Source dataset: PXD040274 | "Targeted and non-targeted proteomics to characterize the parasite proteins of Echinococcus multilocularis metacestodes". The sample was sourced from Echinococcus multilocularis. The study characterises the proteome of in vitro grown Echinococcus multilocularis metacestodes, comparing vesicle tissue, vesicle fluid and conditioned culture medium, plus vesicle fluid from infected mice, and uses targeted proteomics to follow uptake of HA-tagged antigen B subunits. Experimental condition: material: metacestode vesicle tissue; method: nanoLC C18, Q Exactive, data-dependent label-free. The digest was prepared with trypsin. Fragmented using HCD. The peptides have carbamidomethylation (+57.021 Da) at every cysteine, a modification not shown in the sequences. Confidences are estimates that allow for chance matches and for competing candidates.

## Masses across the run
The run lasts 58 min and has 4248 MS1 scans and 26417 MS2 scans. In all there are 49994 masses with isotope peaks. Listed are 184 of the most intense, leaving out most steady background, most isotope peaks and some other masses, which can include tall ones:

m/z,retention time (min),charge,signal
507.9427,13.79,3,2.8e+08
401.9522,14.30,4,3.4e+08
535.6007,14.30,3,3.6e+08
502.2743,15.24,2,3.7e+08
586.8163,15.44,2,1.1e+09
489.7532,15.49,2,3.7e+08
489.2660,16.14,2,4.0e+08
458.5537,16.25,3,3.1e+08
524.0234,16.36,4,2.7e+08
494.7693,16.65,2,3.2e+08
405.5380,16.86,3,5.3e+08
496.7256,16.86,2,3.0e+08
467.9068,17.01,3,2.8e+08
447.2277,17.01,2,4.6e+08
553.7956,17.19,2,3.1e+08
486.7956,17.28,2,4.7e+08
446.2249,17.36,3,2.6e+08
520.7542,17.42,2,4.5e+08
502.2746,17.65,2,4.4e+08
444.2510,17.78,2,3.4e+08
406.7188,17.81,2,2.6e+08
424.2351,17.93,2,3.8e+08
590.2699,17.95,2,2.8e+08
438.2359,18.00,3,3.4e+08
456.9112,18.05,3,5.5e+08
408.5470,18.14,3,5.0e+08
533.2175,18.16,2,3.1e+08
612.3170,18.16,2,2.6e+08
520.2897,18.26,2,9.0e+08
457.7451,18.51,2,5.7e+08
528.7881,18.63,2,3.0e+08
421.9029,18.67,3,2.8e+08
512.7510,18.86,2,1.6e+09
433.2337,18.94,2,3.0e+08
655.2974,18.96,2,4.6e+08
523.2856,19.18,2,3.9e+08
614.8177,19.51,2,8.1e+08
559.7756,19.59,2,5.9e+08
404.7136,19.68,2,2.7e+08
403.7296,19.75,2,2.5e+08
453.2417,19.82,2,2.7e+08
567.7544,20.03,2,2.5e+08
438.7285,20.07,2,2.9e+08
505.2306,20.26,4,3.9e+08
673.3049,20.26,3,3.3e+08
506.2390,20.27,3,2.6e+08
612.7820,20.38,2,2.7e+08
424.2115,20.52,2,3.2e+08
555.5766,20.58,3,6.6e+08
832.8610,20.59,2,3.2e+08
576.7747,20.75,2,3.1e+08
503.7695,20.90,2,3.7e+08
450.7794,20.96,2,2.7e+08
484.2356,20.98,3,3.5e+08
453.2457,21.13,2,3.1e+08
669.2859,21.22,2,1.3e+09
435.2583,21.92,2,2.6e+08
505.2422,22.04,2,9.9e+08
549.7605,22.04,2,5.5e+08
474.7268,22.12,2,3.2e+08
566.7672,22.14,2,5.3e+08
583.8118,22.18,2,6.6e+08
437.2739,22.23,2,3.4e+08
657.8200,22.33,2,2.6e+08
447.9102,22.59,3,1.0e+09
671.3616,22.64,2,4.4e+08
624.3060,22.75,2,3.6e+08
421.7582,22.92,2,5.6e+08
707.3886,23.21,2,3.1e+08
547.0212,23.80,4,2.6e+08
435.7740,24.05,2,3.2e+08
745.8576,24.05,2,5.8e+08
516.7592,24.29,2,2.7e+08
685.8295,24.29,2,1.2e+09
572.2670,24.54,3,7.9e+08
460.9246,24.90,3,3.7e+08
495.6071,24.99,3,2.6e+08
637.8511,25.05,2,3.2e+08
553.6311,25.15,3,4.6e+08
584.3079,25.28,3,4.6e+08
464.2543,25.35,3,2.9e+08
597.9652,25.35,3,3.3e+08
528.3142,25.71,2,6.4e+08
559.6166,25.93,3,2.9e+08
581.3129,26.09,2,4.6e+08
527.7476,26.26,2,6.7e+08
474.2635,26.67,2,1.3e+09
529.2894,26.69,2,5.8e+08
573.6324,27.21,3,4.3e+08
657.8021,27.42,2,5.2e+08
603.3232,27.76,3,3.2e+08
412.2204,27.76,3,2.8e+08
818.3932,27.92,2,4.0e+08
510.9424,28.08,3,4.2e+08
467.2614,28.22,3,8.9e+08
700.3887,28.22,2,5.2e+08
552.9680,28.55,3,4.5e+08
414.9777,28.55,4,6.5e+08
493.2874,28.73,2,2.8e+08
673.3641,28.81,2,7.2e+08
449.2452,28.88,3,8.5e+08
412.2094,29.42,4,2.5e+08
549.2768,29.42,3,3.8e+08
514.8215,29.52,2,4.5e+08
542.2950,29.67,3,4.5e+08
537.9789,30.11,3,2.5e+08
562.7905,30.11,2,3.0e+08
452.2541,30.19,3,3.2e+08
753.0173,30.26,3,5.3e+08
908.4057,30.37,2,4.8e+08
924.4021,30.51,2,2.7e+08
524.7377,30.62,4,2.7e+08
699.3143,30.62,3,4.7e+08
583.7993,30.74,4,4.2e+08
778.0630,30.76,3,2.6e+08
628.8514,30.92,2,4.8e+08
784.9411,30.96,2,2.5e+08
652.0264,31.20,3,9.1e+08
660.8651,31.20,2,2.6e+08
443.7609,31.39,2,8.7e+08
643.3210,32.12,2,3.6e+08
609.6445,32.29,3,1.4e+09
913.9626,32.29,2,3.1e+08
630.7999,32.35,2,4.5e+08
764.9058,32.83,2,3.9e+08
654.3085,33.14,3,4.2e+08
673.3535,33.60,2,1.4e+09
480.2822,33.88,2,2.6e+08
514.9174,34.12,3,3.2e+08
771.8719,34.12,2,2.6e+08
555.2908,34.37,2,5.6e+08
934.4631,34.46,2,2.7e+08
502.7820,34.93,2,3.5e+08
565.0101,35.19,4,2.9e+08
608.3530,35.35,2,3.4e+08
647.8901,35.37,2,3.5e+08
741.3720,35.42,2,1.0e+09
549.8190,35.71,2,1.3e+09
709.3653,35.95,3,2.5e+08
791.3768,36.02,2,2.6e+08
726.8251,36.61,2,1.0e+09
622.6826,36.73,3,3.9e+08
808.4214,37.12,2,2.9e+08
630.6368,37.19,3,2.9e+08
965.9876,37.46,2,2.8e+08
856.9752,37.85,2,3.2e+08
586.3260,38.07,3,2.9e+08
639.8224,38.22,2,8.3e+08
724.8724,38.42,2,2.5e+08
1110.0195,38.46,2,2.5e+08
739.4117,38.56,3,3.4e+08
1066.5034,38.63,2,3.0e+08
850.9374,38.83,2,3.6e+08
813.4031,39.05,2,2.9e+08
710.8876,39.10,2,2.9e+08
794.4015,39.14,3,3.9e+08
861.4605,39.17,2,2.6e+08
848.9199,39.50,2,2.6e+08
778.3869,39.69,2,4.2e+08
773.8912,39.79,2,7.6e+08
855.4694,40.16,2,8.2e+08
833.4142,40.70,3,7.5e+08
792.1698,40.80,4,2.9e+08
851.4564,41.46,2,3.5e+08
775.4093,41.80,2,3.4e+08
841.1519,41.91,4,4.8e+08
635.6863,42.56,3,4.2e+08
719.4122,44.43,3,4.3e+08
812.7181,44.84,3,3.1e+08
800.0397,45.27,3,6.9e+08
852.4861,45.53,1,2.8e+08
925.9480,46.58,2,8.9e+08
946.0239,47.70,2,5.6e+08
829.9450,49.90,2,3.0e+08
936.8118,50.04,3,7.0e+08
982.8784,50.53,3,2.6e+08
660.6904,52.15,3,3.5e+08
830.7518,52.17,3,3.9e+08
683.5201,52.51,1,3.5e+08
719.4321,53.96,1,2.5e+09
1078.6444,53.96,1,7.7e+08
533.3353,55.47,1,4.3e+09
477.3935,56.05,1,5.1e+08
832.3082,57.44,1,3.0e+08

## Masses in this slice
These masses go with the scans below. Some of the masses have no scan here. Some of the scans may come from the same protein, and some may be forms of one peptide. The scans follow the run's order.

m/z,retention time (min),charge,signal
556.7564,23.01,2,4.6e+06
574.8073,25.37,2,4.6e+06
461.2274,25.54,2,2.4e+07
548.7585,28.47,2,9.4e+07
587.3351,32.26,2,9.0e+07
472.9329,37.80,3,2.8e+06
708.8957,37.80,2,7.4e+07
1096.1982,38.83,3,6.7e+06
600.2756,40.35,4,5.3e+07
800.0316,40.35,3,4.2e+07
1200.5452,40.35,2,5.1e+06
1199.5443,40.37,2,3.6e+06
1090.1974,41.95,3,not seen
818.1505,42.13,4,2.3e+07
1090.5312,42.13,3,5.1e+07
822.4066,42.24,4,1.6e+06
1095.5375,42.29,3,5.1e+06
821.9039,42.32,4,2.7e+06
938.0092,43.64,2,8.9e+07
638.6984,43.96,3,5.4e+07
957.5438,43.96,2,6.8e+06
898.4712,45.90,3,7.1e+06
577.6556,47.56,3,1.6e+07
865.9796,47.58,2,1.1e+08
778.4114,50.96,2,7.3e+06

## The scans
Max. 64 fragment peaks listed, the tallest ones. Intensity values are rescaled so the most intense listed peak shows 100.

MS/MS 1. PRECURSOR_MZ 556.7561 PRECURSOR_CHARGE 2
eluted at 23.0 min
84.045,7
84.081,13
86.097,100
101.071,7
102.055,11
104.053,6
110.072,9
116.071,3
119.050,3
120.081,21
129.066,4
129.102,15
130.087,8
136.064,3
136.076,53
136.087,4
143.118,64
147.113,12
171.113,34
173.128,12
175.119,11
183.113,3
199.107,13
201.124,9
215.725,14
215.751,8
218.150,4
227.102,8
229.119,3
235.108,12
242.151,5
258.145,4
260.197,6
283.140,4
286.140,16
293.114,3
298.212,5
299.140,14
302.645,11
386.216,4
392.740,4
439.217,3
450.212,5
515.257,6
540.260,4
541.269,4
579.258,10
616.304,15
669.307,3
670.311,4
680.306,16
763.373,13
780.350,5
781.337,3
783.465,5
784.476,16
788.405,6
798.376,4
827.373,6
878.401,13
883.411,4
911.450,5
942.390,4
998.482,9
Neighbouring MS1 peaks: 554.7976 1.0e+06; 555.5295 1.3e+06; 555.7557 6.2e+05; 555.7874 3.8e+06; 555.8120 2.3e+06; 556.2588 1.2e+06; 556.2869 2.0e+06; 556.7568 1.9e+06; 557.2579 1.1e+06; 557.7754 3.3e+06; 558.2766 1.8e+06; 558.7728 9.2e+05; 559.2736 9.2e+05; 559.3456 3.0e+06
Ions assigned:
84.045: Imm-E-H2O
86.097: Imm-L/I
101.071: Imm-Q
102.055: Imm-E
104.053: Imm-M
120.081: Imm-F
143.118: a2
171.113: b2
175.119: y1
201.124: internal LD-CO
229.119: internal LD
258.145: a3
286.140: b3
386.216: y3-CH4SO
450.212: y3
515.257: y4-CH4SO
579.258: y4
616.304: y5-CH4SO
680.306: y5
763.373: y6-CH4SO
827.373: y6
878.401: y7-CH4SO
942.390: y7
Call: GLDFTEM(ox)QR - 99%
Protein: Malic enzyme (EmuJ_001145700, A0A068YNF1)

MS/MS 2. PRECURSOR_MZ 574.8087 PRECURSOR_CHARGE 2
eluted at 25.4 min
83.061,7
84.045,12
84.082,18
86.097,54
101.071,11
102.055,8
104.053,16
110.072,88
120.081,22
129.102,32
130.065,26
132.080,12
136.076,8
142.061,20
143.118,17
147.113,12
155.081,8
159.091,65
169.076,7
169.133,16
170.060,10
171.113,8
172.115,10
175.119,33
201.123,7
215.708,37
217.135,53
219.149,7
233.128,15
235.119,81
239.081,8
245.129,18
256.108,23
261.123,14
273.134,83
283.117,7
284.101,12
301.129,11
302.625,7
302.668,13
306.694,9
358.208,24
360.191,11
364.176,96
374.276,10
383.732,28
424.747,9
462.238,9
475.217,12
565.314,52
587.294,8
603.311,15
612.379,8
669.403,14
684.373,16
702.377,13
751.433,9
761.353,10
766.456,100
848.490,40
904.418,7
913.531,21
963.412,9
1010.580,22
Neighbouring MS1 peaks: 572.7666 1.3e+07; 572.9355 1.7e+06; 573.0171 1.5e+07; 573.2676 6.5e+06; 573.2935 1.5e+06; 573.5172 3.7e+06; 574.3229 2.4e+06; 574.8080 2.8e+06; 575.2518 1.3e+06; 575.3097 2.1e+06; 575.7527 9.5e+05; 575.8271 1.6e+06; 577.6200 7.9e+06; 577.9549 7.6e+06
Ions assigned:
84.082: Imm-K-NH3
129.102: y1-H2O
136.076: Imm-Y
147.113: y1
159.091: Imm-W
273.134: a2
283.117: b2-H2O
284.101: b2-NH3
301.129: b2
374.276: y3
424.747: y7²⁺
751.433: y6
848.490: y7
Call: NWPYVDKVK - 99%
Protein: Malic enzyme (EmuJ_001145700, A0A068YNF1)
Probable second peptide in the scan: HPFPGPGLAVR (2+, m/z 574.32): y1 175.119, b2 235.119, y6 612.379, y7 669.403, y8 766.456, y10 1010.580

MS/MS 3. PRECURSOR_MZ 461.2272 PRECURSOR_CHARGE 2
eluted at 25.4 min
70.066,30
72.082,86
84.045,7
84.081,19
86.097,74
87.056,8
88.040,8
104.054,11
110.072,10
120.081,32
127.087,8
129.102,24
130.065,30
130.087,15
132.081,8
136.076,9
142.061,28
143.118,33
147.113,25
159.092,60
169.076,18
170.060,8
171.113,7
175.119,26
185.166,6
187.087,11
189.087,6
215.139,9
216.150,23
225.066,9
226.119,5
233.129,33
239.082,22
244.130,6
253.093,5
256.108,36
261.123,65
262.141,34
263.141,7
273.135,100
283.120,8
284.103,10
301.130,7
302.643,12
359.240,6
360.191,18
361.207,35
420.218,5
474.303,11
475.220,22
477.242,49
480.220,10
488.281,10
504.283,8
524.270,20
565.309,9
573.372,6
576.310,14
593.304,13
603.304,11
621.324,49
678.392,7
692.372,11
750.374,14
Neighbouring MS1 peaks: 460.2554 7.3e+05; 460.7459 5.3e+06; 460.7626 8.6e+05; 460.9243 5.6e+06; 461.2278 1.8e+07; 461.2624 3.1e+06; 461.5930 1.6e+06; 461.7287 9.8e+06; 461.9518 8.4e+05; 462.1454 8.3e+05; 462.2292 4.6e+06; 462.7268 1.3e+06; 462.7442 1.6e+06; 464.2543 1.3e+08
Against scan 2, this peptide measures about 227.16 Da lighter. Shared peaks include that scan's b2 and y1. Shifted by that mass: that scan's y6 to 524.270 (y4 here), y7 to 621.324 (y5 here).
Ions assigned:
70.066: Imm-P
72.082: Imm-V
84.081: Imm-K-NH3
87.056: a1
88.040: Imm-D
129.102: y1-H2O
130.087: y1-NH3
136.076: Imm-Y
147.113: y1
159.092: Imm-W
244.130: y2-H2O
262.141: y2
273.135: a2
283.120: b2-H2O
284.103: b2-NH3
301.130: b2
360.191: internal PYV
361.207: y3
475.220: internal PYVD
524.270: y4
621.324: y5
Call: NWPYVDK - 99%
Protein: Malic enzyme (EmuJ_001145700, A0A068YNF1)
Probable second peptide in the scan: GAVHDIVLVGGSTR (3+, m/z 460.92): y1 175.119, y4 420.218, y5 477.242, b5 480.220, y6 576.310, b6 593.304, b7 692.372

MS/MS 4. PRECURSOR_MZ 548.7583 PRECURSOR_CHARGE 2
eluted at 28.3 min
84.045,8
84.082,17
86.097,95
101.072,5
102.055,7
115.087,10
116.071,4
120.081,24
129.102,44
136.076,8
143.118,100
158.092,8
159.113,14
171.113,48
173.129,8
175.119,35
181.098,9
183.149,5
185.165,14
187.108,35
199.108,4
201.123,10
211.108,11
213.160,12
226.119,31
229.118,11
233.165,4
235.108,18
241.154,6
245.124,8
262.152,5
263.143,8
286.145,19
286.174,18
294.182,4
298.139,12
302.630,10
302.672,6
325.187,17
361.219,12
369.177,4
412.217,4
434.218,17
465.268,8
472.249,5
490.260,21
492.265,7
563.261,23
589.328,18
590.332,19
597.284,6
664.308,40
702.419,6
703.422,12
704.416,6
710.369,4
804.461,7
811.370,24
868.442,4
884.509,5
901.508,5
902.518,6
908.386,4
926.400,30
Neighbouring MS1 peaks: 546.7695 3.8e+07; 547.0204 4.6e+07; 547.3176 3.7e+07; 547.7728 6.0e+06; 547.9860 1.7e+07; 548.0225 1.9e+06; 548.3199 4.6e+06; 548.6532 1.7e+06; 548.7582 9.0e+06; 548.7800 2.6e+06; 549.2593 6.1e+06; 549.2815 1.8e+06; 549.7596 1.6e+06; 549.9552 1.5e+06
Relative to scan 1, the neutral mass is about 16.00 Da lighter. Recurring here: scan 1's b2 and y1. Moved by the same mass: that scan's y3 to 434.218, y4 to 563.261, y5 to 664.308, y6 to 811.370, y7 to 926.400.
Ions assigned:
84.045: Imm-E-H2O
86.097: Imm-L/I
101.072: Imm-Q
102.055: Imm-E
120.081: Imm-F
143.118: a2
158.092: y1-NH3
171.113: b2
175.119: y1
201.123: internal LD-CO
229.118: internal LD
434.218: y3
563.261: y4
664.308: y5
811.370: y6
908.386: y7-H2O
926.400: y7
Call: GLDFTEMQR - 99%
Protein: Malic enzyme (EmuJ_001145700, A0A068YNF1)

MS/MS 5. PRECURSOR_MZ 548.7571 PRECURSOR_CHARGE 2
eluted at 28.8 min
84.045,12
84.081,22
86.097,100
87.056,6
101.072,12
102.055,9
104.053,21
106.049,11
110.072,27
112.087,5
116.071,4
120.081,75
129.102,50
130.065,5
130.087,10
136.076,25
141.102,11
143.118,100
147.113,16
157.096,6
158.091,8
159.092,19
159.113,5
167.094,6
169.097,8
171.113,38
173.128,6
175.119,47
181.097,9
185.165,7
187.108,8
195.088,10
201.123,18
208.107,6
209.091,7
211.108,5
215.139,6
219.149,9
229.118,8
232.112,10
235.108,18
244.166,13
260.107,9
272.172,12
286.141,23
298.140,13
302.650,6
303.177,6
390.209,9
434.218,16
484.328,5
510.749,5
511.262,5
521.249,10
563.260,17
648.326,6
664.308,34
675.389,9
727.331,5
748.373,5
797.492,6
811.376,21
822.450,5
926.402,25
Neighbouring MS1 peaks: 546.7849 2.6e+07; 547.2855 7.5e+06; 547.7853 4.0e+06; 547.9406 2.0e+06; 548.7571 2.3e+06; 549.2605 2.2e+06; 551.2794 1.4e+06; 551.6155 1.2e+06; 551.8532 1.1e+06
Same precursor as scan 4 and at about the same time. Recurring here: that scan's b2, y1, y3, y4, y5, y6 and y7.
Ions assigned:
84.045: Imm-E-H2O
86.097: Imm-L/I
101.072: Imm-Q
102.055: Imm-E
104.053: Imm-M
112.087: Imm-R-NH3
120.081: Imm-F
143.118: a2
158.091: y1-NH3
171.113: b2
175.119: y1
201.123: internal LD-CO
229.118: internal LD
232.112: internal MQ-CO
260.107: internal MQ
286.141: b3
303.177: y2
434.218: y3
563.260: y4
664.308: y5
811.376: y6
926.402: y7
Call: GLDFTEMQR - 99%
Protein: Malic enzyme (EmuJ_001145700, A0A068YNF1)

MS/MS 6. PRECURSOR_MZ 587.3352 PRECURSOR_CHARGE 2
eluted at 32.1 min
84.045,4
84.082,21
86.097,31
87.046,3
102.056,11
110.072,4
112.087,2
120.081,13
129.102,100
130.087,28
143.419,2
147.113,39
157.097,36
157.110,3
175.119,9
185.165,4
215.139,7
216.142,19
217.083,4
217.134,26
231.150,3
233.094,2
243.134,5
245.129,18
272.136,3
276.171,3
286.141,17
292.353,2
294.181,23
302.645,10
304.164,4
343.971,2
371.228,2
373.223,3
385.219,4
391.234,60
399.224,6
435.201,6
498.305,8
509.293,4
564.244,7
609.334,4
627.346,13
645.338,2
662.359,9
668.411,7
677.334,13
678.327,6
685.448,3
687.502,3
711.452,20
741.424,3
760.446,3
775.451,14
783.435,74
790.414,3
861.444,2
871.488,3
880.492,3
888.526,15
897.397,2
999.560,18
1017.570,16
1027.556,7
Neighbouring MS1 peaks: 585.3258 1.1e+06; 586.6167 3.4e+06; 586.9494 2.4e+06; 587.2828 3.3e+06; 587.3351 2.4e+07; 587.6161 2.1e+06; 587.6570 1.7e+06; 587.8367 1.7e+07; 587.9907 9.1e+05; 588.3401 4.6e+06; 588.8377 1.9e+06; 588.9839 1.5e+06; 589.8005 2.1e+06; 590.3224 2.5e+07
Ions assigned:
84.045: Imm-E-H2O
84.082: Imm-K-NH3
86.097: Imm-L/I
102.056: Imm-E
112.087: Imm-R-NH3
120.081: Imm-F
129.102: a2
130.087: y1-NH3
147.113: y1
157.097: b2
215.139: internal EL-CO
217.134: internal PF-CO
243.134: internal EL
245.129: internal PF
272.136: internal RD
276.171: y2-H2O
286.141: b3
294.181: y2
371.228: a4
373.223: y3-H2O
385.219: internal LRD
391.234: y3
399.224: b4
498.305: internal LLRD
509.293: y8²⁺
645.338: y5-NH3
662.359: y5
668.411: b6
775.451: y6
783.435: b7
880.492: b8
888.526: y7
999.560: y8-H2O
1017.570: y8
1027.556: b9
Call: GVELLRDPFK - 99%
Protein: Malic enzyme (EmuJ_001145700, A0A068YNF1)
Probable second peptide in the scan: GMGHQVATDALLEMER (3+, m/z 586.62): y1 175.119, y3 435.201, y4 564.244, y6 790.414, y7 861.444

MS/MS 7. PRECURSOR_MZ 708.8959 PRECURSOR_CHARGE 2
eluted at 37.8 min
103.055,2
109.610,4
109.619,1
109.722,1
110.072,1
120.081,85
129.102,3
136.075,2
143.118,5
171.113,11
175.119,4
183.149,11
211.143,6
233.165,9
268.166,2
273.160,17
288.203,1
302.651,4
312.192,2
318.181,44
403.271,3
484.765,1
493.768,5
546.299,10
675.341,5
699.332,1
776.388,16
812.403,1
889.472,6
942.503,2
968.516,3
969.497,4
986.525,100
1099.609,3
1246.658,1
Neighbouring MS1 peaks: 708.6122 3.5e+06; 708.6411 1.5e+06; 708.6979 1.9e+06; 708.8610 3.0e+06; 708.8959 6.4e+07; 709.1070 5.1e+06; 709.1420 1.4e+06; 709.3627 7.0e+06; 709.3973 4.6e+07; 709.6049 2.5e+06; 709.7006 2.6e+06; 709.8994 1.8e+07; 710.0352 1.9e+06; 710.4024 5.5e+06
Ions assigned:
120.081: Imm-F
143.118: a2
171.113: b2
175.119: y1
183.149: internal IP-CO
211.143: internal IP
288.203: y2
312.192: internal PIT
318.181: b3
484.765: y9-H2O²⁺
493.768: y9²⁺
546.299: y5
675.341: y6
776.388: y7
889.472: y8
968.516: y9-H2O
969.497: y9-NH3
986.525: y9
1099.609: y10
Call: GLFIPITESGNIR - 99%
Protein: Malic enzyme (EmuJ_001145700, A0A068YNF1)

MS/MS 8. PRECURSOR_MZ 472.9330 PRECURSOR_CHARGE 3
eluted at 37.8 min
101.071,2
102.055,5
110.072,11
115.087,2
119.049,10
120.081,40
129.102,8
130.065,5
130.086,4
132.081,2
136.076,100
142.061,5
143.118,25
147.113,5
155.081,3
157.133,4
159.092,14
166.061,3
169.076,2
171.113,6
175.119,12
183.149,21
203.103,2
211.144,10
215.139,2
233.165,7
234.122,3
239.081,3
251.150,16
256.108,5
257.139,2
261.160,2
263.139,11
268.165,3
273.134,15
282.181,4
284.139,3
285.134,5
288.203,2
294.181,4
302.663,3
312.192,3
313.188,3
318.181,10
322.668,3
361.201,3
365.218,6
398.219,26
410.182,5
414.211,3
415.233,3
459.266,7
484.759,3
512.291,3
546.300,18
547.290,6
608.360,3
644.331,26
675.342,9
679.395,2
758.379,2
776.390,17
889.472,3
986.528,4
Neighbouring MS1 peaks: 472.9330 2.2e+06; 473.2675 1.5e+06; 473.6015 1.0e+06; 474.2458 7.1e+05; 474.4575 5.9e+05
The same neutral mass as scan 7, in a different charge state and at about the same time. The peaks in common include that scan's b3, y1, y2, y5, y6, y7, y8 and y9.
Ions assigned:
102.055: Imm-E
120.081: Imm-F
143.118: a2
171.113: b2
175.119: y1
288.203: y2
294.181: internal PIT-H2O
312.192: internal PIT
318.181: b3
459.266: y4
484.759: y9-H2O²⁺
546.300: y5
675.342: y6
758.379: y7-H2O
776.390: y7
889.472: y8
986.528: y9
Call: GLFIPITESGNIR - 99%
Protein: Malic enzyme (EmuJ_001145700, A0A068YNF1)

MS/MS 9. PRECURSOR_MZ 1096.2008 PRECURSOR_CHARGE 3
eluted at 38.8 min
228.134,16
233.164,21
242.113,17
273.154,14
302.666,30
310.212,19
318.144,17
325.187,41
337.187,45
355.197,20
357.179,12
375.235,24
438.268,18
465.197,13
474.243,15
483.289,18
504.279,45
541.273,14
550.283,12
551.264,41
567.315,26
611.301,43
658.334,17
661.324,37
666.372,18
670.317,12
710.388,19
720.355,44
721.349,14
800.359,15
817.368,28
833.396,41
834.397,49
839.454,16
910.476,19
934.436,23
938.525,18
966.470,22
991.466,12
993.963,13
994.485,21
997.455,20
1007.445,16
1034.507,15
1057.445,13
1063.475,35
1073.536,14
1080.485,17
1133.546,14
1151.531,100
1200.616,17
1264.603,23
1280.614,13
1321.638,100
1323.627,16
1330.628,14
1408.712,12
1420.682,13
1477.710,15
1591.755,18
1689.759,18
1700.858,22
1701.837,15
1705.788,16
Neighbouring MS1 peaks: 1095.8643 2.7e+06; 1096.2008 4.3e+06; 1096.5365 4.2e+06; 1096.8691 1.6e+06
Ions assigned:
318.144: b3-H2O
465.197: b4
474.243: y4
611.301: y5
910.476: y8
993.963: y18²⁺
1034.507: b9
1073.536: y9
1280.614: y23²⁺
1330.628: y11
1689.759: y15
Call: YTAELM(ox)PLVYTPTVGAACQEYSLVHQNGR as its M+2 isotope - 90%
Protein: Malic enzyme (EmuJ_001145700, A0A068YNF1)

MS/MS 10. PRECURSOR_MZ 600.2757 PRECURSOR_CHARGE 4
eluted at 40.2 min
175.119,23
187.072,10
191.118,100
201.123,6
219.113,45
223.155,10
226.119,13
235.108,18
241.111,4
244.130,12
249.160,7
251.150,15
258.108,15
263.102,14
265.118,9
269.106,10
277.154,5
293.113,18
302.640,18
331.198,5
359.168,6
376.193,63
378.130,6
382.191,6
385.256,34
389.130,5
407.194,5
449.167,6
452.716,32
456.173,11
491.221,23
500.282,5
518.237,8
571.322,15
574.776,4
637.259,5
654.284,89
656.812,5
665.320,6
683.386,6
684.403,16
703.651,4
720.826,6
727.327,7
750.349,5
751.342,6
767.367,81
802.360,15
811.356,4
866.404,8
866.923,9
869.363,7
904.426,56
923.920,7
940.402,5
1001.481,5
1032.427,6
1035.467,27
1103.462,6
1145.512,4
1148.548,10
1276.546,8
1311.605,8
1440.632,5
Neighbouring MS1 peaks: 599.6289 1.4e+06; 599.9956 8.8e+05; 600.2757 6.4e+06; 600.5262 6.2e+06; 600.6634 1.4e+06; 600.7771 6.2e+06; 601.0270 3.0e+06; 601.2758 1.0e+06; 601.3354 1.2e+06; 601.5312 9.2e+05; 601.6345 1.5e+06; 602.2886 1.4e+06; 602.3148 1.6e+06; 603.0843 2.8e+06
Ions assigned:
175.119: y1
187.072: internal AD
191.118: a2
219.113: b2
235.108: internal DF-CO
241.111: internal MH-CO
244.130: internal DK
249.160: internal YL-CO
258.108: internal AAD
263.102: internal DF
265.118: internal YE-CO
269.106: internal MH
277.154: internal YL
293.113: internal YE
359.168: y3-NH3
376.193: y3
378.130: internal DFD
382.191: internal LMH
407.194: internal DKY
449.167: internal ADFD
452.716: y7²⁺
456.173: internal YEY
491.221: y4
518.237: y8²⁺
574.776: y9²⁺
637.259: y5-NH3
654.284: y5
703.651: y16³⁺
720.826: y11²⁺
727.327: y17³⁺
750.349: y6-NH3
767.367: y6
802.360: y12²⁺
866.404: y13²⁺
904.426: y7
923.920: y14²⁺
1035.467: y8
1148.548: y9
1311.605: y10
Call: FAADFDKYEYLMHLYDSNR - 99%
Protein: Malic enzyme (EmuJ_001145700, A0A068YNF1)
Probable second peptide in the scan: LHAFTLTGCLLADPIR (3+, m/z 600.00): b2 251.150, y3 385.256, y4 500.282, y5 571.322, b6 683.386, y6 684.403, b9 1001.481

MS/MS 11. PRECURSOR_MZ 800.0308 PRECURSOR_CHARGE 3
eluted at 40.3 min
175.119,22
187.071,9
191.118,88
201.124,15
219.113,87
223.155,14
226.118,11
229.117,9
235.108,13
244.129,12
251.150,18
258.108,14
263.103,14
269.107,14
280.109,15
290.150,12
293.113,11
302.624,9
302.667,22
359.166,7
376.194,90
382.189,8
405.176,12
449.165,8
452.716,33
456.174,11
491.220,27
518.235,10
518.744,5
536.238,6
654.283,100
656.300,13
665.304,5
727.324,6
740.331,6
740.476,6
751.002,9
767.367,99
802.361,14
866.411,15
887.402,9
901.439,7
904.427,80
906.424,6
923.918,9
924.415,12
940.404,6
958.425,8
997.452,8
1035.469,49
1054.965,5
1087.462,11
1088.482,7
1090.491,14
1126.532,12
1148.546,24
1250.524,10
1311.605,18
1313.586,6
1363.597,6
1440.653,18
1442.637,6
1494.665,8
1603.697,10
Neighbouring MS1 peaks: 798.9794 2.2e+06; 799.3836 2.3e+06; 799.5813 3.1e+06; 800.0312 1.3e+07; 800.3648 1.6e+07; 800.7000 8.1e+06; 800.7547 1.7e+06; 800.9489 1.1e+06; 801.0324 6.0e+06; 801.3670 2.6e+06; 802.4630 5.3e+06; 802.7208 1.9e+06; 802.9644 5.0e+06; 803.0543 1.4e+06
The same neutral mass as scan 10, at another charge and at about the same time. The peaks in common include scan 10's y8, y8²⁺, y9, y10, y12²⁺, y13²⁺, y14²⁺ and y17³⁺.
Ions assigned:
175.119: y1
187.071: internal AD
191.118: a2
219.113: b2
223.155: internal HL-CO
235.108: internal DF-CO
244.129: internal DK
251.150: internal HL
258.108: internal AAD
263.103: internal DF
269.107: internal MH
290.150: b3
293.113: internal YE
359.166: y3-NH3
376.194: y3
382.189: internal LMH
405.176: b4
449.165: internal ADFD
452.716: y7²⁺
456.174: internal YEY
491.220: y4
518.235: y8²⁺
654.283: y5
656.300: y10²⁺
727.324: y17³⁺
751.002: y18³⁺
767.367: y6
802.361: y12²⁺
866.411: y13²⁺
887.402: y7-NH3
904.427: y7
923.918: y14²⁺
924.415: y14²⁺ M+1
940.404: b8-H2O
958.425: b8
997.452: y15²⁺
1035.469: y8
1054.965: y16²⁺
1087.462: b9
1090.491: y17²⁺
1148.546: y9
1250.524: b10
1311.605: y10
1363.597: b11
1440.653: y11
1494.665: b12
1603.697: y12
Call: FAADFDKYEYLMHLYDSNR - 99%
Protein: Malic enzyme (EmuJ_001145700, A0A068YNF1)

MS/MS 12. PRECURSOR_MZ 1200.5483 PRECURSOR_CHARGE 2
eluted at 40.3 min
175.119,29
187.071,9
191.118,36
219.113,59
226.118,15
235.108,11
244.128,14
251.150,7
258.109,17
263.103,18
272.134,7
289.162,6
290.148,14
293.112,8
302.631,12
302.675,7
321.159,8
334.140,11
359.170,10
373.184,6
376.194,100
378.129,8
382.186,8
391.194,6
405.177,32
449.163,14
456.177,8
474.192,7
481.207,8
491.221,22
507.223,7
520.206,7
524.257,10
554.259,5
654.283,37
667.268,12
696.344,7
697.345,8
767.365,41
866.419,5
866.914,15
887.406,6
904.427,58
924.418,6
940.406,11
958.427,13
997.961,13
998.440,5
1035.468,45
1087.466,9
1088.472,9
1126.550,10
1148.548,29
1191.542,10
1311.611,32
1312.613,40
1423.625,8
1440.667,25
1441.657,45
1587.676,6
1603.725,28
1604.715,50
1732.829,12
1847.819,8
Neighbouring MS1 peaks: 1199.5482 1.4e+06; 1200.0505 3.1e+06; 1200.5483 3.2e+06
Ions assigned:
175.119: y1
187.071: internal AD
191.118: a2
219.113: b2
235.108: internal DF-CO
244.128: internal DK
251.150: internal HL
258.109: internal AAD
263.103: internal DF
272.134: b3-H2O
289.162: y2
290.148: b3
293.112: internal YE
334.140: internal ADF
359.170: y3-NH3
376.194: y3
378.129: internal DFD
391.194: internal FDK
405.177: b4
449.163: internal ADFD
456.177: internal YEY
474.192: y4-NH3
491.221: y4
554.259: internal FDKY
654.283: y5
667.268: b6
767.365: y6
866.419: y13²⁺
866.914: y13²⁺ M+1
887.406: y7-NH3
904.427: y7
940.406: b8-H2O
958.427: b8
1035.468: y8
1087.466: b9
1088.472: b9 M+1
1148.548: y9
1311.611: y10
1312.613: y10 M+1
1423.625: y11-NH3
1440.667: y11
1603.725: y12
1604.715: y12 M+1
Call: FAADFDKYEYLMHLYDSNR as its M+2 isotope - 99%
Protein: Malic enzyme (EmuJ_001145700, A0A068YNF1)

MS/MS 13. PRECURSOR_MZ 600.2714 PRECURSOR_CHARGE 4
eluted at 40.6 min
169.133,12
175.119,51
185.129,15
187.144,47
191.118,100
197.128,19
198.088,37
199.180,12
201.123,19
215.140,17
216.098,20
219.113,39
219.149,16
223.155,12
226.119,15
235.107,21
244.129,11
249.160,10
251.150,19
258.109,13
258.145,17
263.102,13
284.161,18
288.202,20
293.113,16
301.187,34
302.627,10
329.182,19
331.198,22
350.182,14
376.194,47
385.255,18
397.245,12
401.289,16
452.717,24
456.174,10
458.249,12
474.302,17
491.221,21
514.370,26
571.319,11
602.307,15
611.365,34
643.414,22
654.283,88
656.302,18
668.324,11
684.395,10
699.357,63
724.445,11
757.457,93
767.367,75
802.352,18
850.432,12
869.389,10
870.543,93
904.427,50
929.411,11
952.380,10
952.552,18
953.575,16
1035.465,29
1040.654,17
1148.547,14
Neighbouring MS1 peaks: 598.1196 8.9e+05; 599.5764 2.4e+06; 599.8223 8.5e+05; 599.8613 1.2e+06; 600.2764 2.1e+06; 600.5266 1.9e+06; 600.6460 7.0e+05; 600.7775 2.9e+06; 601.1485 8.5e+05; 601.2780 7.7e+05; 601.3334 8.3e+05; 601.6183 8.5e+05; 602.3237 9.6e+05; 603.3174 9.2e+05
The same neutral mass as scan 11, at another charge and at about the same time. Shared peaks include that scan's y3, y4, y5, y6, y7, y7²⁺, y8 and y9.
Ions assigned:
175.119: y1
191.118: a2
219.113: b2
258.109: internal AAD
376.194: y3
452.717: y7²⁺
456.174: internal YEY
491.221: y4
654.283: y5
767.367: y6
904.427: y7
1035.465: y8
1148.547: y9
Call: FAADFDKYEYLMHLYDSNR - 90%
Protein: Malic enzyme (EmuJ_001145700, A0A068YNF1)

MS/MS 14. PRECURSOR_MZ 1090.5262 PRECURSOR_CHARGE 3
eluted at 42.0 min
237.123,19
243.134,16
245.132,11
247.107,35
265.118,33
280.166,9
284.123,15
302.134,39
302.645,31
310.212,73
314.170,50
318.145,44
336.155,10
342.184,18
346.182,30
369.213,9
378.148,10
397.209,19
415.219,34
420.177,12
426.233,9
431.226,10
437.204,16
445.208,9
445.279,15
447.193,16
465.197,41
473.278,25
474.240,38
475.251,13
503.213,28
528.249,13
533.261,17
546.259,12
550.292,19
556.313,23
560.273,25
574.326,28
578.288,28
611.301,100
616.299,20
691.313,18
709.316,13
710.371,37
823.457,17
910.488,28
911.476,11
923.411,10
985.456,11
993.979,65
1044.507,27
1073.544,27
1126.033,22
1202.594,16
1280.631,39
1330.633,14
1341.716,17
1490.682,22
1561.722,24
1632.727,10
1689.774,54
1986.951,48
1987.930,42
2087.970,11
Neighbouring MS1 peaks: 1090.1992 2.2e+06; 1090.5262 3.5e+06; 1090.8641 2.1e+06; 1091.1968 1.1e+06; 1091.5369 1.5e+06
Ions assigned:
237.123: a2
243.134: internal EL
245.132: internal LM
247.107: b2-H2O
265.118: b2
284.123: internal TAE-H2O
302.134: internal TAE
310.212: internal PLV
314.170: internal AEL
318.145: b3-H2O
336.155: b3
342.184: internal LMP
346.182: y3
415.219: internal TAEL
426.233: internal PTVGA
437.204: a4
445.208: internal AELM
447.193: b4-H2O
465.197: b4
473.278: internal PLVY
474.240: y4
560.273: b5-H2O
574.326: internal PLVYT
578.288: b5
611.301: y5
691.313: b6-H2O
709.316: b6
710.371: y6
823.457: y7
910.488: y8
985.456: y18-NH3²⁺
993.979: y18²⁺
1044.507: y19²⁺
1073.544: y9
1126.033: y20²⁺
1202.594: y10
1280.631: y23²⁺
1330.633: y11
1490.682: y12
1561.722: y13
1632.727: y14
1689.774: y15
1986.951: y18
2087.970: y19
Call: YTAELMPLVYTPTVGAACQEYSLVHQNGR as its M+1 isotope - 99%
Protein: Malic enzyme (EmuJ_001145700, A0A068YNF1)

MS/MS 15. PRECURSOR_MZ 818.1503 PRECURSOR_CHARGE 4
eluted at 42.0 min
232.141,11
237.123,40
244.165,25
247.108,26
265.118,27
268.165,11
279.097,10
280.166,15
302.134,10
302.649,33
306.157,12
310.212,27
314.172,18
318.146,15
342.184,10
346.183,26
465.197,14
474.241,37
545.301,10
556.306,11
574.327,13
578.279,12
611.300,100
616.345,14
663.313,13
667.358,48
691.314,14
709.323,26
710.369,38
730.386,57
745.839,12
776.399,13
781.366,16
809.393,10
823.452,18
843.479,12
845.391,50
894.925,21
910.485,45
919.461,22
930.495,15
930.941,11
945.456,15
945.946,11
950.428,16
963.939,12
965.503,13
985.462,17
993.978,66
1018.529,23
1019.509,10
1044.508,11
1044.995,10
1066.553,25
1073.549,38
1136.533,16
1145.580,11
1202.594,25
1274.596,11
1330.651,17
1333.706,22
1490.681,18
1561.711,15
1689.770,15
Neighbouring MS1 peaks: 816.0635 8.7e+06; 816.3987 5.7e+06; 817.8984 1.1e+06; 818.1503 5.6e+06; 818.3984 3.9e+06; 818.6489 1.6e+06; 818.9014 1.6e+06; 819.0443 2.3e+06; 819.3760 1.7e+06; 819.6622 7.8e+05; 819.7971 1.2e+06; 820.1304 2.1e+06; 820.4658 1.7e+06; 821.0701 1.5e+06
Ions assigned:
232.141: y2
237.123: a2
247.108: b2-H2O
265.118: b2
302.134: internal TAE
306.157: y5²⁺
310.212: internal PLV
314.172: internal AEL
318.146: b3-H2O
342.184: internal LMP
346.183: y3
465.197: b4
474.241: y4
574.327: internal PLVYT
578.279: b5
611.300: y5
691.314: b6-H2O
709.323: b6
710.369: y6
745.839: y12²⁺
781.366: y13²⁺
823.452: y7
845.391: y15²⁺
894.925: y16²⁺
910.485: y8
919.461: b8
945.456: y17²⁺
985.462: y18-NH3²⁺
993.978: y18²⁺
1018.529: b9
1044.508: y19²⁺
1073.549: y9
1202.594: y10
1330.651: y11
1490.681: y12
1561.711: y13
1689.770: y15
Call: YTAELMPLVYTPTVGAACQEYSLVHQNGR as its M+1 isotope - 99%
Protein: Malic enzyme (EmuJ_001145700, A0A068YNF1)

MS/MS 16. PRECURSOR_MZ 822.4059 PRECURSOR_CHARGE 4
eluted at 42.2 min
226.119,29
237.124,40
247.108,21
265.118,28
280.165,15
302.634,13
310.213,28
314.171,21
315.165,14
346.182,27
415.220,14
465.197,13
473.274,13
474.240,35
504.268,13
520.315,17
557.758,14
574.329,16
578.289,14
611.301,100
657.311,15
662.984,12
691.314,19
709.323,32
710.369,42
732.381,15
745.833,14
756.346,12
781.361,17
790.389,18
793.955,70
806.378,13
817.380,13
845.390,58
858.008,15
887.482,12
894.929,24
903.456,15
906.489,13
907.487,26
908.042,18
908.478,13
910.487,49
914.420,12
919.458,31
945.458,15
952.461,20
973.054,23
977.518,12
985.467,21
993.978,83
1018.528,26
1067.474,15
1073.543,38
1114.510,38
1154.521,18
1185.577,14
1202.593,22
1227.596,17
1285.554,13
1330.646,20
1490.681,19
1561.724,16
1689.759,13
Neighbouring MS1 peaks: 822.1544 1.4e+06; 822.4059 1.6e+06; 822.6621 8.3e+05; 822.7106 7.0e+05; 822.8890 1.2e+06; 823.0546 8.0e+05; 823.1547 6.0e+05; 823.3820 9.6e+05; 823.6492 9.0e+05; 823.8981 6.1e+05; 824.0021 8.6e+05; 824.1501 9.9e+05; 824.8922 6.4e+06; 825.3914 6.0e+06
Ions assigned:
237.124: a2
247.108: b2-H2O
265.118: b2
310.213: internal PLV
314.171: internal AEL
346.182: y3
415.220: internal TAEL
465.197: b4
473.274: internal PLVY
474.240: y4
578.289: b5
611.301: y5
657.311: y11-NH3²⁺
662.984: y18³⁺
710.369: y6
745.833: y12²⁺
781.361: y13²⁺
845.390: y15²⁺
894.929: y16²⁺
910.487: y8
945.458: y17²⁺
985.467: y18-NH3²⁺
993.978: y18²⁺
1073.543: y9
1185.577: y10-NH3
1202.593: y10
1330.646: y11
1490.681: y12
1561.724: y13
1689.759: y15
Call: YTAELM(ox)PLVYTPTVGAACQEYSLVHQNGR as its M+2 isotope - 80%; or YTAELMPLVYTP(ox)TVGAACQEYSLVHQNGR as its M+2 isotope - 10%
Protein: Malic enzyme (EmuJ_001145700, A0A068YNF1)

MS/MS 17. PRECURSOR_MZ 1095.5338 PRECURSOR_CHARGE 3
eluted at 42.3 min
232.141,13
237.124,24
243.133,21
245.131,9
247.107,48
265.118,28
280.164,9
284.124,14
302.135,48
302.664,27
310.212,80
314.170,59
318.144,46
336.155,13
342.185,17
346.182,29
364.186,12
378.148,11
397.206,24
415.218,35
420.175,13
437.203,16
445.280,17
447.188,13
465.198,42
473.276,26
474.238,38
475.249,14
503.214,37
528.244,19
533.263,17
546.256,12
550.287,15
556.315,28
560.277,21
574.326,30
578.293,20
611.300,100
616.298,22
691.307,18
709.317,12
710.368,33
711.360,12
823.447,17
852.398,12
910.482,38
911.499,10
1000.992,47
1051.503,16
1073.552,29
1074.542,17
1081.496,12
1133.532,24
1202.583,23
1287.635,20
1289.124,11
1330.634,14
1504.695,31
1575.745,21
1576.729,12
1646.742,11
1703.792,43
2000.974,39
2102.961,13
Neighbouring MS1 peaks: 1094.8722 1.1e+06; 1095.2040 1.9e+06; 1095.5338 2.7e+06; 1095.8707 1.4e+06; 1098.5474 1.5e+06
Ions assigned:
232.141: y2
237.124: a2
247.107: b2-H2O
265.118: b2
284.124: internal TAE-H2O
302.135: internal TAE
310.212: internal PLV
314.170: internal AEL
318.144: b3-H2O
336.155: b3
346.182: y3
364.186: internal VYT
415.218: internal TAEL
437.203: a4
447.188: b4-H2O
465.198: b4
473.276: internal PLVY
474.238: y4
550.287: a5
560.277: b5-H2O
574.326: internal PLVYT
578.293: b5
611.300: y5
710.368: y6
823.447: y7
910.482: y8
1073.552: y9
1202.583: y10
1330.634: y11
Call: YTAELM(ox)PLVYTPTVGAACQEYSLVHQNGR - 90%
Protein: Malic enzyme (EmuJ_001145700, A0A068YNF1)

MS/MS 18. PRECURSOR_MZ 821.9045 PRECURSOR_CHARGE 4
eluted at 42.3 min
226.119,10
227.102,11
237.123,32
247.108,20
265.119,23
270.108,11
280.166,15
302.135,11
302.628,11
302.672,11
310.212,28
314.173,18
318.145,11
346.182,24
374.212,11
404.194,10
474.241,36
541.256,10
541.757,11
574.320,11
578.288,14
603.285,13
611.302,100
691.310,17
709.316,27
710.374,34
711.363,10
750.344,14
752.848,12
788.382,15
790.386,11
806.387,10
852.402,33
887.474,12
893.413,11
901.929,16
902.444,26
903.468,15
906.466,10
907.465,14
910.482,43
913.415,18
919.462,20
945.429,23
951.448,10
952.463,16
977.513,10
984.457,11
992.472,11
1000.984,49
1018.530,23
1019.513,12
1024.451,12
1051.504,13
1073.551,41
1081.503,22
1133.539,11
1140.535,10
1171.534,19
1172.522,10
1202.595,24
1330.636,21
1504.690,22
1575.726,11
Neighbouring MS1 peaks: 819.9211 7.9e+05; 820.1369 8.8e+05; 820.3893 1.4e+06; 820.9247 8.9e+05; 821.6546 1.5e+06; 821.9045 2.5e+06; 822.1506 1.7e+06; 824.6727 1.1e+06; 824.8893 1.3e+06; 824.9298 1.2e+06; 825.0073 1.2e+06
Same neutral mass as scan 17, at another charge and at about the same time. A modification may sit on another residue here, which would move the fragments between the two sites. Shared peaks include scan 17's y3, y4, y5, y6, y8, y9, y10 and y11.
Ions assigned:
237.123: a2
247.108: b2-H2O
265.119: b2
302.135: internal TAE
310.212: internal PLV
314.173: internal AEL
318.145: b3-H2O
346.182: y3
474.241: y4
578.288: b5
611.302: y5
691.310: b6-H2O
709.316: b6
710.374: y6
806.387: b7
910.482: y8
919.462: b8
1018.530: b9
1073.551: y9
1202.595: y10
1330.636: y11
Call: YTAELMPLVYTP(ox)TVGAACQEYSLVHQNGR - 65%; or YTAELM(ox)PLVYTPTVGAACQEYSLVHQNGR - 25%
Protein: Malic enzyme (EmuJ_001145700, A0A068YNF1)

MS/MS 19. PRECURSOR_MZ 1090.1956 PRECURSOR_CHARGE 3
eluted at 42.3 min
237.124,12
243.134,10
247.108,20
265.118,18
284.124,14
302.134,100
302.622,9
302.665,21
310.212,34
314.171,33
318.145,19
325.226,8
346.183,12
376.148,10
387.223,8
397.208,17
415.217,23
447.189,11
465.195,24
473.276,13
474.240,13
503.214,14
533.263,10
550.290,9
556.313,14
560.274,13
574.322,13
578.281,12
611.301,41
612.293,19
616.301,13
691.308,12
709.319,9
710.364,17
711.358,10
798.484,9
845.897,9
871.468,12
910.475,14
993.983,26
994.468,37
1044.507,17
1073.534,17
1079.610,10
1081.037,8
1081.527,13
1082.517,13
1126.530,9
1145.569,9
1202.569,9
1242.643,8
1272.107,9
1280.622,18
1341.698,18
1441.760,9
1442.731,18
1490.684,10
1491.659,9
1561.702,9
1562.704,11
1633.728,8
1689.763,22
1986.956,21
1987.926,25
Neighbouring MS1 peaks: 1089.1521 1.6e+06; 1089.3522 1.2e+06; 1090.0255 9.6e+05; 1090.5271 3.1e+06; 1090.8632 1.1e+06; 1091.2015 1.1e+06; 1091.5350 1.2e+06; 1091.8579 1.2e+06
Compared with scan 17, this peptide measures about 16.01 Da lighter. The peaks in common include that scan's b5, y3, y4, y5, y6, y8, y9 and y10.
Ions assigned:
237.124: a2
247.108: b2-H2O
265.118: b2
284.124: internal TAE-H2O
302.134: internal TAE
310.212: internal PLV
314.171: internal AEL
318.145: b3-H2O
346.183: y3
415.217: internal TAEL
447.189: b4-H2O
465.195: b4
473.276: internal PLVY
474.240: y4
560.274: b5-H2O
574.322: internal PLVYT
578.281: b5
611.301: y5
691.308: b6-H2O
709.319: b6
710.364: y6
910.475: y8
993.983: y18²⁺
1044.507: y19²⁺
1073.534: y9
1202.569: y10
1272.107: y23-NH3²⁺
1280.622: y23²⁺
1490.684: y12
1561.702: y13
1562.704: y13 M+1
1689.763: y15
1986.956: y18
Call: YTAELMPLVYTPTVGAACQEYSLVHQNGR - 99%
Protein: Malic enzyme (EmuJ_001145700, A0A068YNF1)

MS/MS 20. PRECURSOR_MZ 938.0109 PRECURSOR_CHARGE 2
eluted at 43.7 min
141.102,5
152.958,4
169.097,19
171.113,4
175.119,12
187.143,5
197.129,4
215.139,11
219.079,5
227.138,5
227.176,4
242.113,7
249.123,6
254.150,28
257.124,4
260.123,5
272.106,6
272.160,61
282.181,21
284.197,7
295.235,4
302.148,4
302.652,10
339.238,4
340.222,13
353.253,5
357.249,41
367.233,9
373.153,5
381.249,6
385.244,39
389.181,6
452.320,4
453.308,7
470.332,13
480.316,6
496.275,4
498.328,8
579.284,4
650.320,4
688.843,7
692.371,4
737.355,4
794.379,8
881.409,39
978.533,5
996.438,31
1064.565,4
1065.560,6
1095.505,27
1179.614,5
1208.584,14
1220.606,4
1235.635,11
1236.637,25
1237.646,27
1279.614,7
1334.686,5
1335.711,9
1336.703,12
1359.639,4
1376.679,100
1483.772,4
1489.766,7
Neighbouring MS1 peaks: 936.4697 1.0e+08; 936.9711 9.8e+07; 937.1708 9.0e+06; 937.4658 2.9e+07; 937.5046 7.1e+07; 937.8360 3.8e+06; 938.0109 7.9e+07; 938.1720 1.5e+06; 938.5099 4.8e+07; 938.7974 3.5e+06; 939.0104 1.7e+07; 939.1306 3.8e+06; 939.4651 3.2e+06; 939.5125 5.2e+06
Ions assigned:
141.102: internal PA-CO
169.097: internal PA
171.113: internal GL
175.119: y1
187.143: a2
197.129: b2-H2O
215.139: b2
227.176: internal LL
254.150: b3-H2O
272.160: b3
282.181: internal LPA
284.197: internal GLL
357.249: a4
367.233: b4-H2O
381.249: internal GLLP
385.244: b4
470.332: a5
480.316: b5-H2O
496.275: internal PALVD
498.328: b5
579.284: y4
650.320: y5
688.843: y13²⁺
737.355: y6
794.379: y7
881.409: y8
996.438: y9
1095.505: y10
1208.584: y11
1279.614: y12
1359.639: y13-NH3
1376.679: y13
1489.766: y14
Call: LTGLLPALVDSGSAFQER as its M+1 isotope - 99%
Protein: Malic enzyme (EmuJ_001145700, A0A068YNF1)

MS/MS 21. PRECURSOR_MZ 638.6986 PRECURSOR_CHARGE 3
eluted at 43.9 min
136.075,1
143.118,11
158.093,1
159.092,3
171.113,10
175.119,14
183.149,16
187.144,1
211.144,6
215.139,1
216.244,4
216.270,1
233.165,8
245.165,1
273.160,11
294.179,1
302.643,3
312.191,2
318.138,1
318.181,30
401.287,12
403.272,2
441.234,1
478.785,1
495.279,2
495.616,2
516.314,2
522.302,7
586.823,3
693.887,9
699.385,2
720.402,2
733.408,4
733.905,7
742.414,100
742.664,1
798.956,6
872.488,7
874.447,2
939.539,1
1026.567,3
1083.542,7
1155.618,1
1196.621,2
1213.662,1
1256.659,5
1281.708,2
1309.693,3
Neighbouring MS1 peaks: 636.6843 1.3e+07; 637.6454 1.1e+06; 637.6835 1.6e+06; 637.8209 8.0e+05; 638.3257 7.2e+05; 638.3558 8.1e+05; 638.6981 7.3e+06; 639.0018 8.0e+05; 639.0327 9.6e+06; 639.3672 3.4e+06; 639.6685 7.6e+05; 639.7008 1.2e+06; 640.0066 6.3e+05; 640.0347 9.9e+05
Against scan 7, this peptide measures about 497.30 Da heavier. Recurring here: scan 7's b2, b3 and y1. Shifted by that mass, divided by the ion's charge: scan 7's y9²⁺ to 742.414 (y13²⁺ here).
Ions assigned:
143.118: a2
158.093: y1-NH3
171.113: b2
175.119: y1
183.149: internal IP-CO
187.144: internal IT-CO
211.144: internal IP
215.139: internal IT
294.179: internal PIT-H2O
312.191: internal PIT
318.181: b3
401.287: y3
441.234: internal PITE
478.785: y8²⁺
516.314: y4
522.302: y9²⁺
586.823: y10²⁺
693.887: y12²⁺
733.408: y13-H2O²⁺
733.905: y13-NH3²⁺
742.414: y13²⁺
798.956: y14²⁺
872.488: y15²⁺
939.539: y8-NH3
1026.567: y9-NH3
1155.618: y10-NH3
1256.659: y11-NH3
Call: GLFIPITESGNIRDLLR - 99%
Protein: Malic enzyme (EmuJ_001145700, A0A068YNF1)

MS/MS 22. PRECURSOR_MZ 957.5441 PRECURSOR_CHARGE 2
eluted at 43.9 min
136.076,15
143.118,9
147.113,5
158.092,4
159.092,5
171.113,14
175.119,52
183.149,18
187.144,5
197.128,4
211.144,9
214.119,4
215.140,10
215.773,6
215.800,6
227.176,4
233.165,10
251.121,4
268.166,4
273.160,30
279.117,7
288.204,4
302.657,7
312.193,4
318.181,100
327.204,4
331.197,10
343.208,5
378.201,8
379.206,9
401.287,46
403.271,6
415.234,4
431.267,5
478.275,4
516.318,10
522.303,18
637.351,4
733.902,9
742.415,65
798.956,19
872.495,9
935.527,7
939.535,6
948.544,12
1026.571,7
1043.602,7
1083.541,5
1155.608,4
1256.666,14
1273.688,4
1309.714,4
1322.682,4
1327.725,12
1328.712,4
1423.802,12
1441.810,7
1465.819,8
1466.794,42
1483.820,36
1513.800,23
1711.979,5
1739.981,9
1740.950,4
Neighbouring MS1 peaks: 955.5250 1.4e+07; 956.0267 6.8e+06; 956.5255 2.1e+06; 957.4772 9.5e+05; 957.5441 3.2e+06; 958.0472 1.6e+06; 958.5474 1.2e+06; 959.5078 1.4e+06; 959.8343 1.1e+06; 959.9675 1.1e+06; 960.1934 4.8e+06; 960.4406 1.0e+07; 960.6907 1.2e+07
Same neutral mass as scan 21, at another charge and at about the same time. The peaks in common include that scan's b3, y1, y3, y4, y9²⁺, y13²⁺, y14²⁺ and y15²⁺.
Ions assigned:
143.118: a2
158.092: y1-NH3
171.113: b2
175.119: y1
183.149: internal IP-CO
187.144: internal IT-CO
197.128: internal IT-H2O
211.144: internal IP
215.140: internal IT
227.176: internal LL
288.204: y2
312.193: internal PIT
318.181: b3
401.287: y3
403.271: a4
431.267: b4
516.318: y4
522.303: y9²⁺
637.351: y11²⁺
733.902: y13-NH3²⁺
742.415: y13²⁺
798.956: y14²⁺
872.495: y15²⁺
939.535: y8-NH3
948.544: precursor-H2O²⁺
1026.571: y9-NH3
1043.602: y9
1155.608: y10-NH3
1256.666: y11-NH3
1273.688: y11
1465.819: y13-H2O
1466.794: y13-NH3
1483.820: y13
1513.800: b14
1711.979: a16
1739.981: b16
Call: GLFIPITESGNIRDLLR - 99%
Protein: Malic enzyme (EmuJ_001145700, A0A068YNF1)

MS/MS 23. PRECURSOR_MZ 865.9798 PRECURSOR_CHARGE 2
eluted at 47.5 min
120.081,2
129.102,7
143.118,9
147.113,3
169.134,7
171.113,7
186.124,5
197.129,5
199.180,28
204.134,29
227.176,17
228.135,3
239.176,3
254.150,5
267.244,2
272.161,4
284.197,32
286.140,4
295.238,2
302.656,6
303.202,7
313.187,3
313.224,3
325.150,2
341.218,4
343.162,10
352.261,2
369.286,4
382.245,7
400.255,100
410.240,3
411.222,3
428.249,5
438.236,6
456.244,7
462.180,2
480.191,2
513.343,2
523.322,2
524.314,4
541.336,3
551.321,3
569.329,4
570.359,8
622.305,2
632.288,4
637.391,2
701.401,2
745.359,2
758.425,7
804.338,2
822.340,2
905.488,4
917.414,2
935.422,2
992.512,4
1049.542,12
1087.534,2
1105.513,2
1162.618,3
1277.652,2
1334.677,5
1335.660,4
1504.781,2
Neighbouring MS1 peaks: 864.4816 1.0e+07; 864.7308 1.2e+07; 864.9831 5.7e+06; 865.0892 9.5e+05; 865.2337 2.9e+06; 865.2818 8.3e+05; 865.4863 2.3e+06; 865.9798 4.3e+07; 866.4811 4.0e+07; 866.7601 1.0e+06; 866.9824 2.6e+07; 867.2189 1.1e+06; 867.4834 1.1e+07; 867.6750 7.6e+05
Ions assigned:
120.081: Imm-F
129.102: y1-H2O
143.118: internal LG-CO
147.113: y1
169.134: internal PV-CO
171.113: internal LG
186.124: y2-H2O
197.129: internal PV
199.180: a2
204.134: y2
227.176: b2
228.135: internal GLG
254.150: internal PVG
284.197: b3
286.140: internal LGD
303.202: y3
341.218: internal LGLG
343.162: internal GLGD
382.245: y4-H2O
400.255: y4
513.343: y5
541.336: a6
551.321: b6-H2O
569.329: b6
570.359: y6
701.401: y7
758.425: y8
905.488: y9
992.512: y10
1049.542: y11
1162.618: y12
1277.652: y13
1334.677: y14
1504.781: y16
Call: ILGLGDLGSFGMGIPVGK - 95%
Protein: Malic enzyme (EmuJ_001145700, A0A068YNF1)

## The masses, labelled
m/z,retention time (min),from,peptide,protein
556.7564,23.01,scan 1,GLDFTEM(ox)QR,Malic enzyme (A0A068YNF1)
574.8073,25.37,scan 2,NWPYVDKVK,Malic enzyme (A0A068YNF1)
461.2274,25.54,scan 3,NWPYVDK,Malic enzyme (A0A068YNF1)
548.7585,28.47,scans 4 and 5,GLDFTEMQR,Malic enzyme (A0A068YNF1)
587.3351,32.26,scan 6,GVELLRDPFK,Malic enzyme (A0A068YNF1)
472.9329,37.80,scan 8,GLFIPITESGNIR,Malic enzyme (A0A068YNF1)
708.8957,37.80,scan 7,GLFIPITESGNIR,Malic enzyme (A0A068YNF1)
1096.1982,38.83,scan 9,YTAELM(ox)PLVYTPTVGAACQEYSLVHQNGR as its M+2 isotope,Malic enzyme (A0A068YNF1)
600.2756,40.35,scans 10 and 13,FAADFDKYEYLMHLYDSNR,Malic enzyme (A0A068YNF1)
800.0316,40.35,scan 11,FAADFDKYEYLMHLYDSNR,Malic enzyme (A0A068YNF1)
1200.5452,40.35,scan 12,FAADFDKYEYLMHLYDSNR as its M+2 isotope,Malic enzyme (A0A068YNF1)
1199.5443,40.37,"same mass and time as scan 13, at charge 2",FAADFDKYEYLMHLYDSNR,Malic enzyme (A0A068YNF1)
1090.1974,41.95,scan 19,YTAELMPLVYTPTVGAACQEYSLVHQNGR,Malic enzyme (A0A068YNF1)
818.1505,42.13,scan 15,YTAELMPLVYTPTVGAACQEYSLVHQNGR as its M+1 isotope,Malic enzyme (A0A068YNF1)
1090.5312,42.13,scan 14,YTAELMPLVYTPTVGAACQEYSLVHQNGR as its M+1 isotope,Malic enzyme (A0A068YNF1)
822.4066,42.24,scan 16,YTAELM(ox)PLVYTPTVGAACQEYSLVHQNGR as its M+2 isotope (site uncertain),Malic enzyme (A0A068YNF1)
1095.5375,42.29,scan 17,YTAELM(ox)PLVYTPTVGAACQEYSLVHQNGR,Malic enzyme (A0A068YNF1)
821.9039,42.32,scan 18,YTAELMPLVYTP(ox)TVGAACQEYSLVHQNGR (site uncertain),Malic enzyme (A0A068YNF1)
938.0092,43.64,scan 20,LTGLLPALVDSGSAFQER as its M+1 isotope,Malic enzyme (A0A068YNF1)
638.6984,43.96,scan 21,GLFIPITESGNIRDLLR,Malic enzyme (A0A068YNF1)
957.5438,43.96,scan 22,GLFIPITESGNIRDLLR,Malic enzyme (A0A068YNF1)
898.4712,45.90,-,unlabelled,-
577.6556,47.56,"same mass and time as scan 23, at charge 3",ILGLGDLGSFGMGIPVGK,Malic enzyme (A0A068YNF1)
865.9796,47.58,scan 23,ILGLGDLGSFGMGIPVGK,Malic enzyme (A0A068YNF1)
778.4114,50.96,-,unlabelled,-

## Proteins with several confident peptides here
- Scans 1, 2, 3, 4, 5, 6, 7, 8, 9, 10, 11, 12, 13, 14, 15, 16, 17, 18, 19, 20, 21, 22 and 23: 10 peptides of Malic enzyme (EmuJ_001145700, A0A068YNF1). These scans cover residues 77-86, 89-97, 102-119, 128-146, 156-210 and 220-237 of its 643 residues.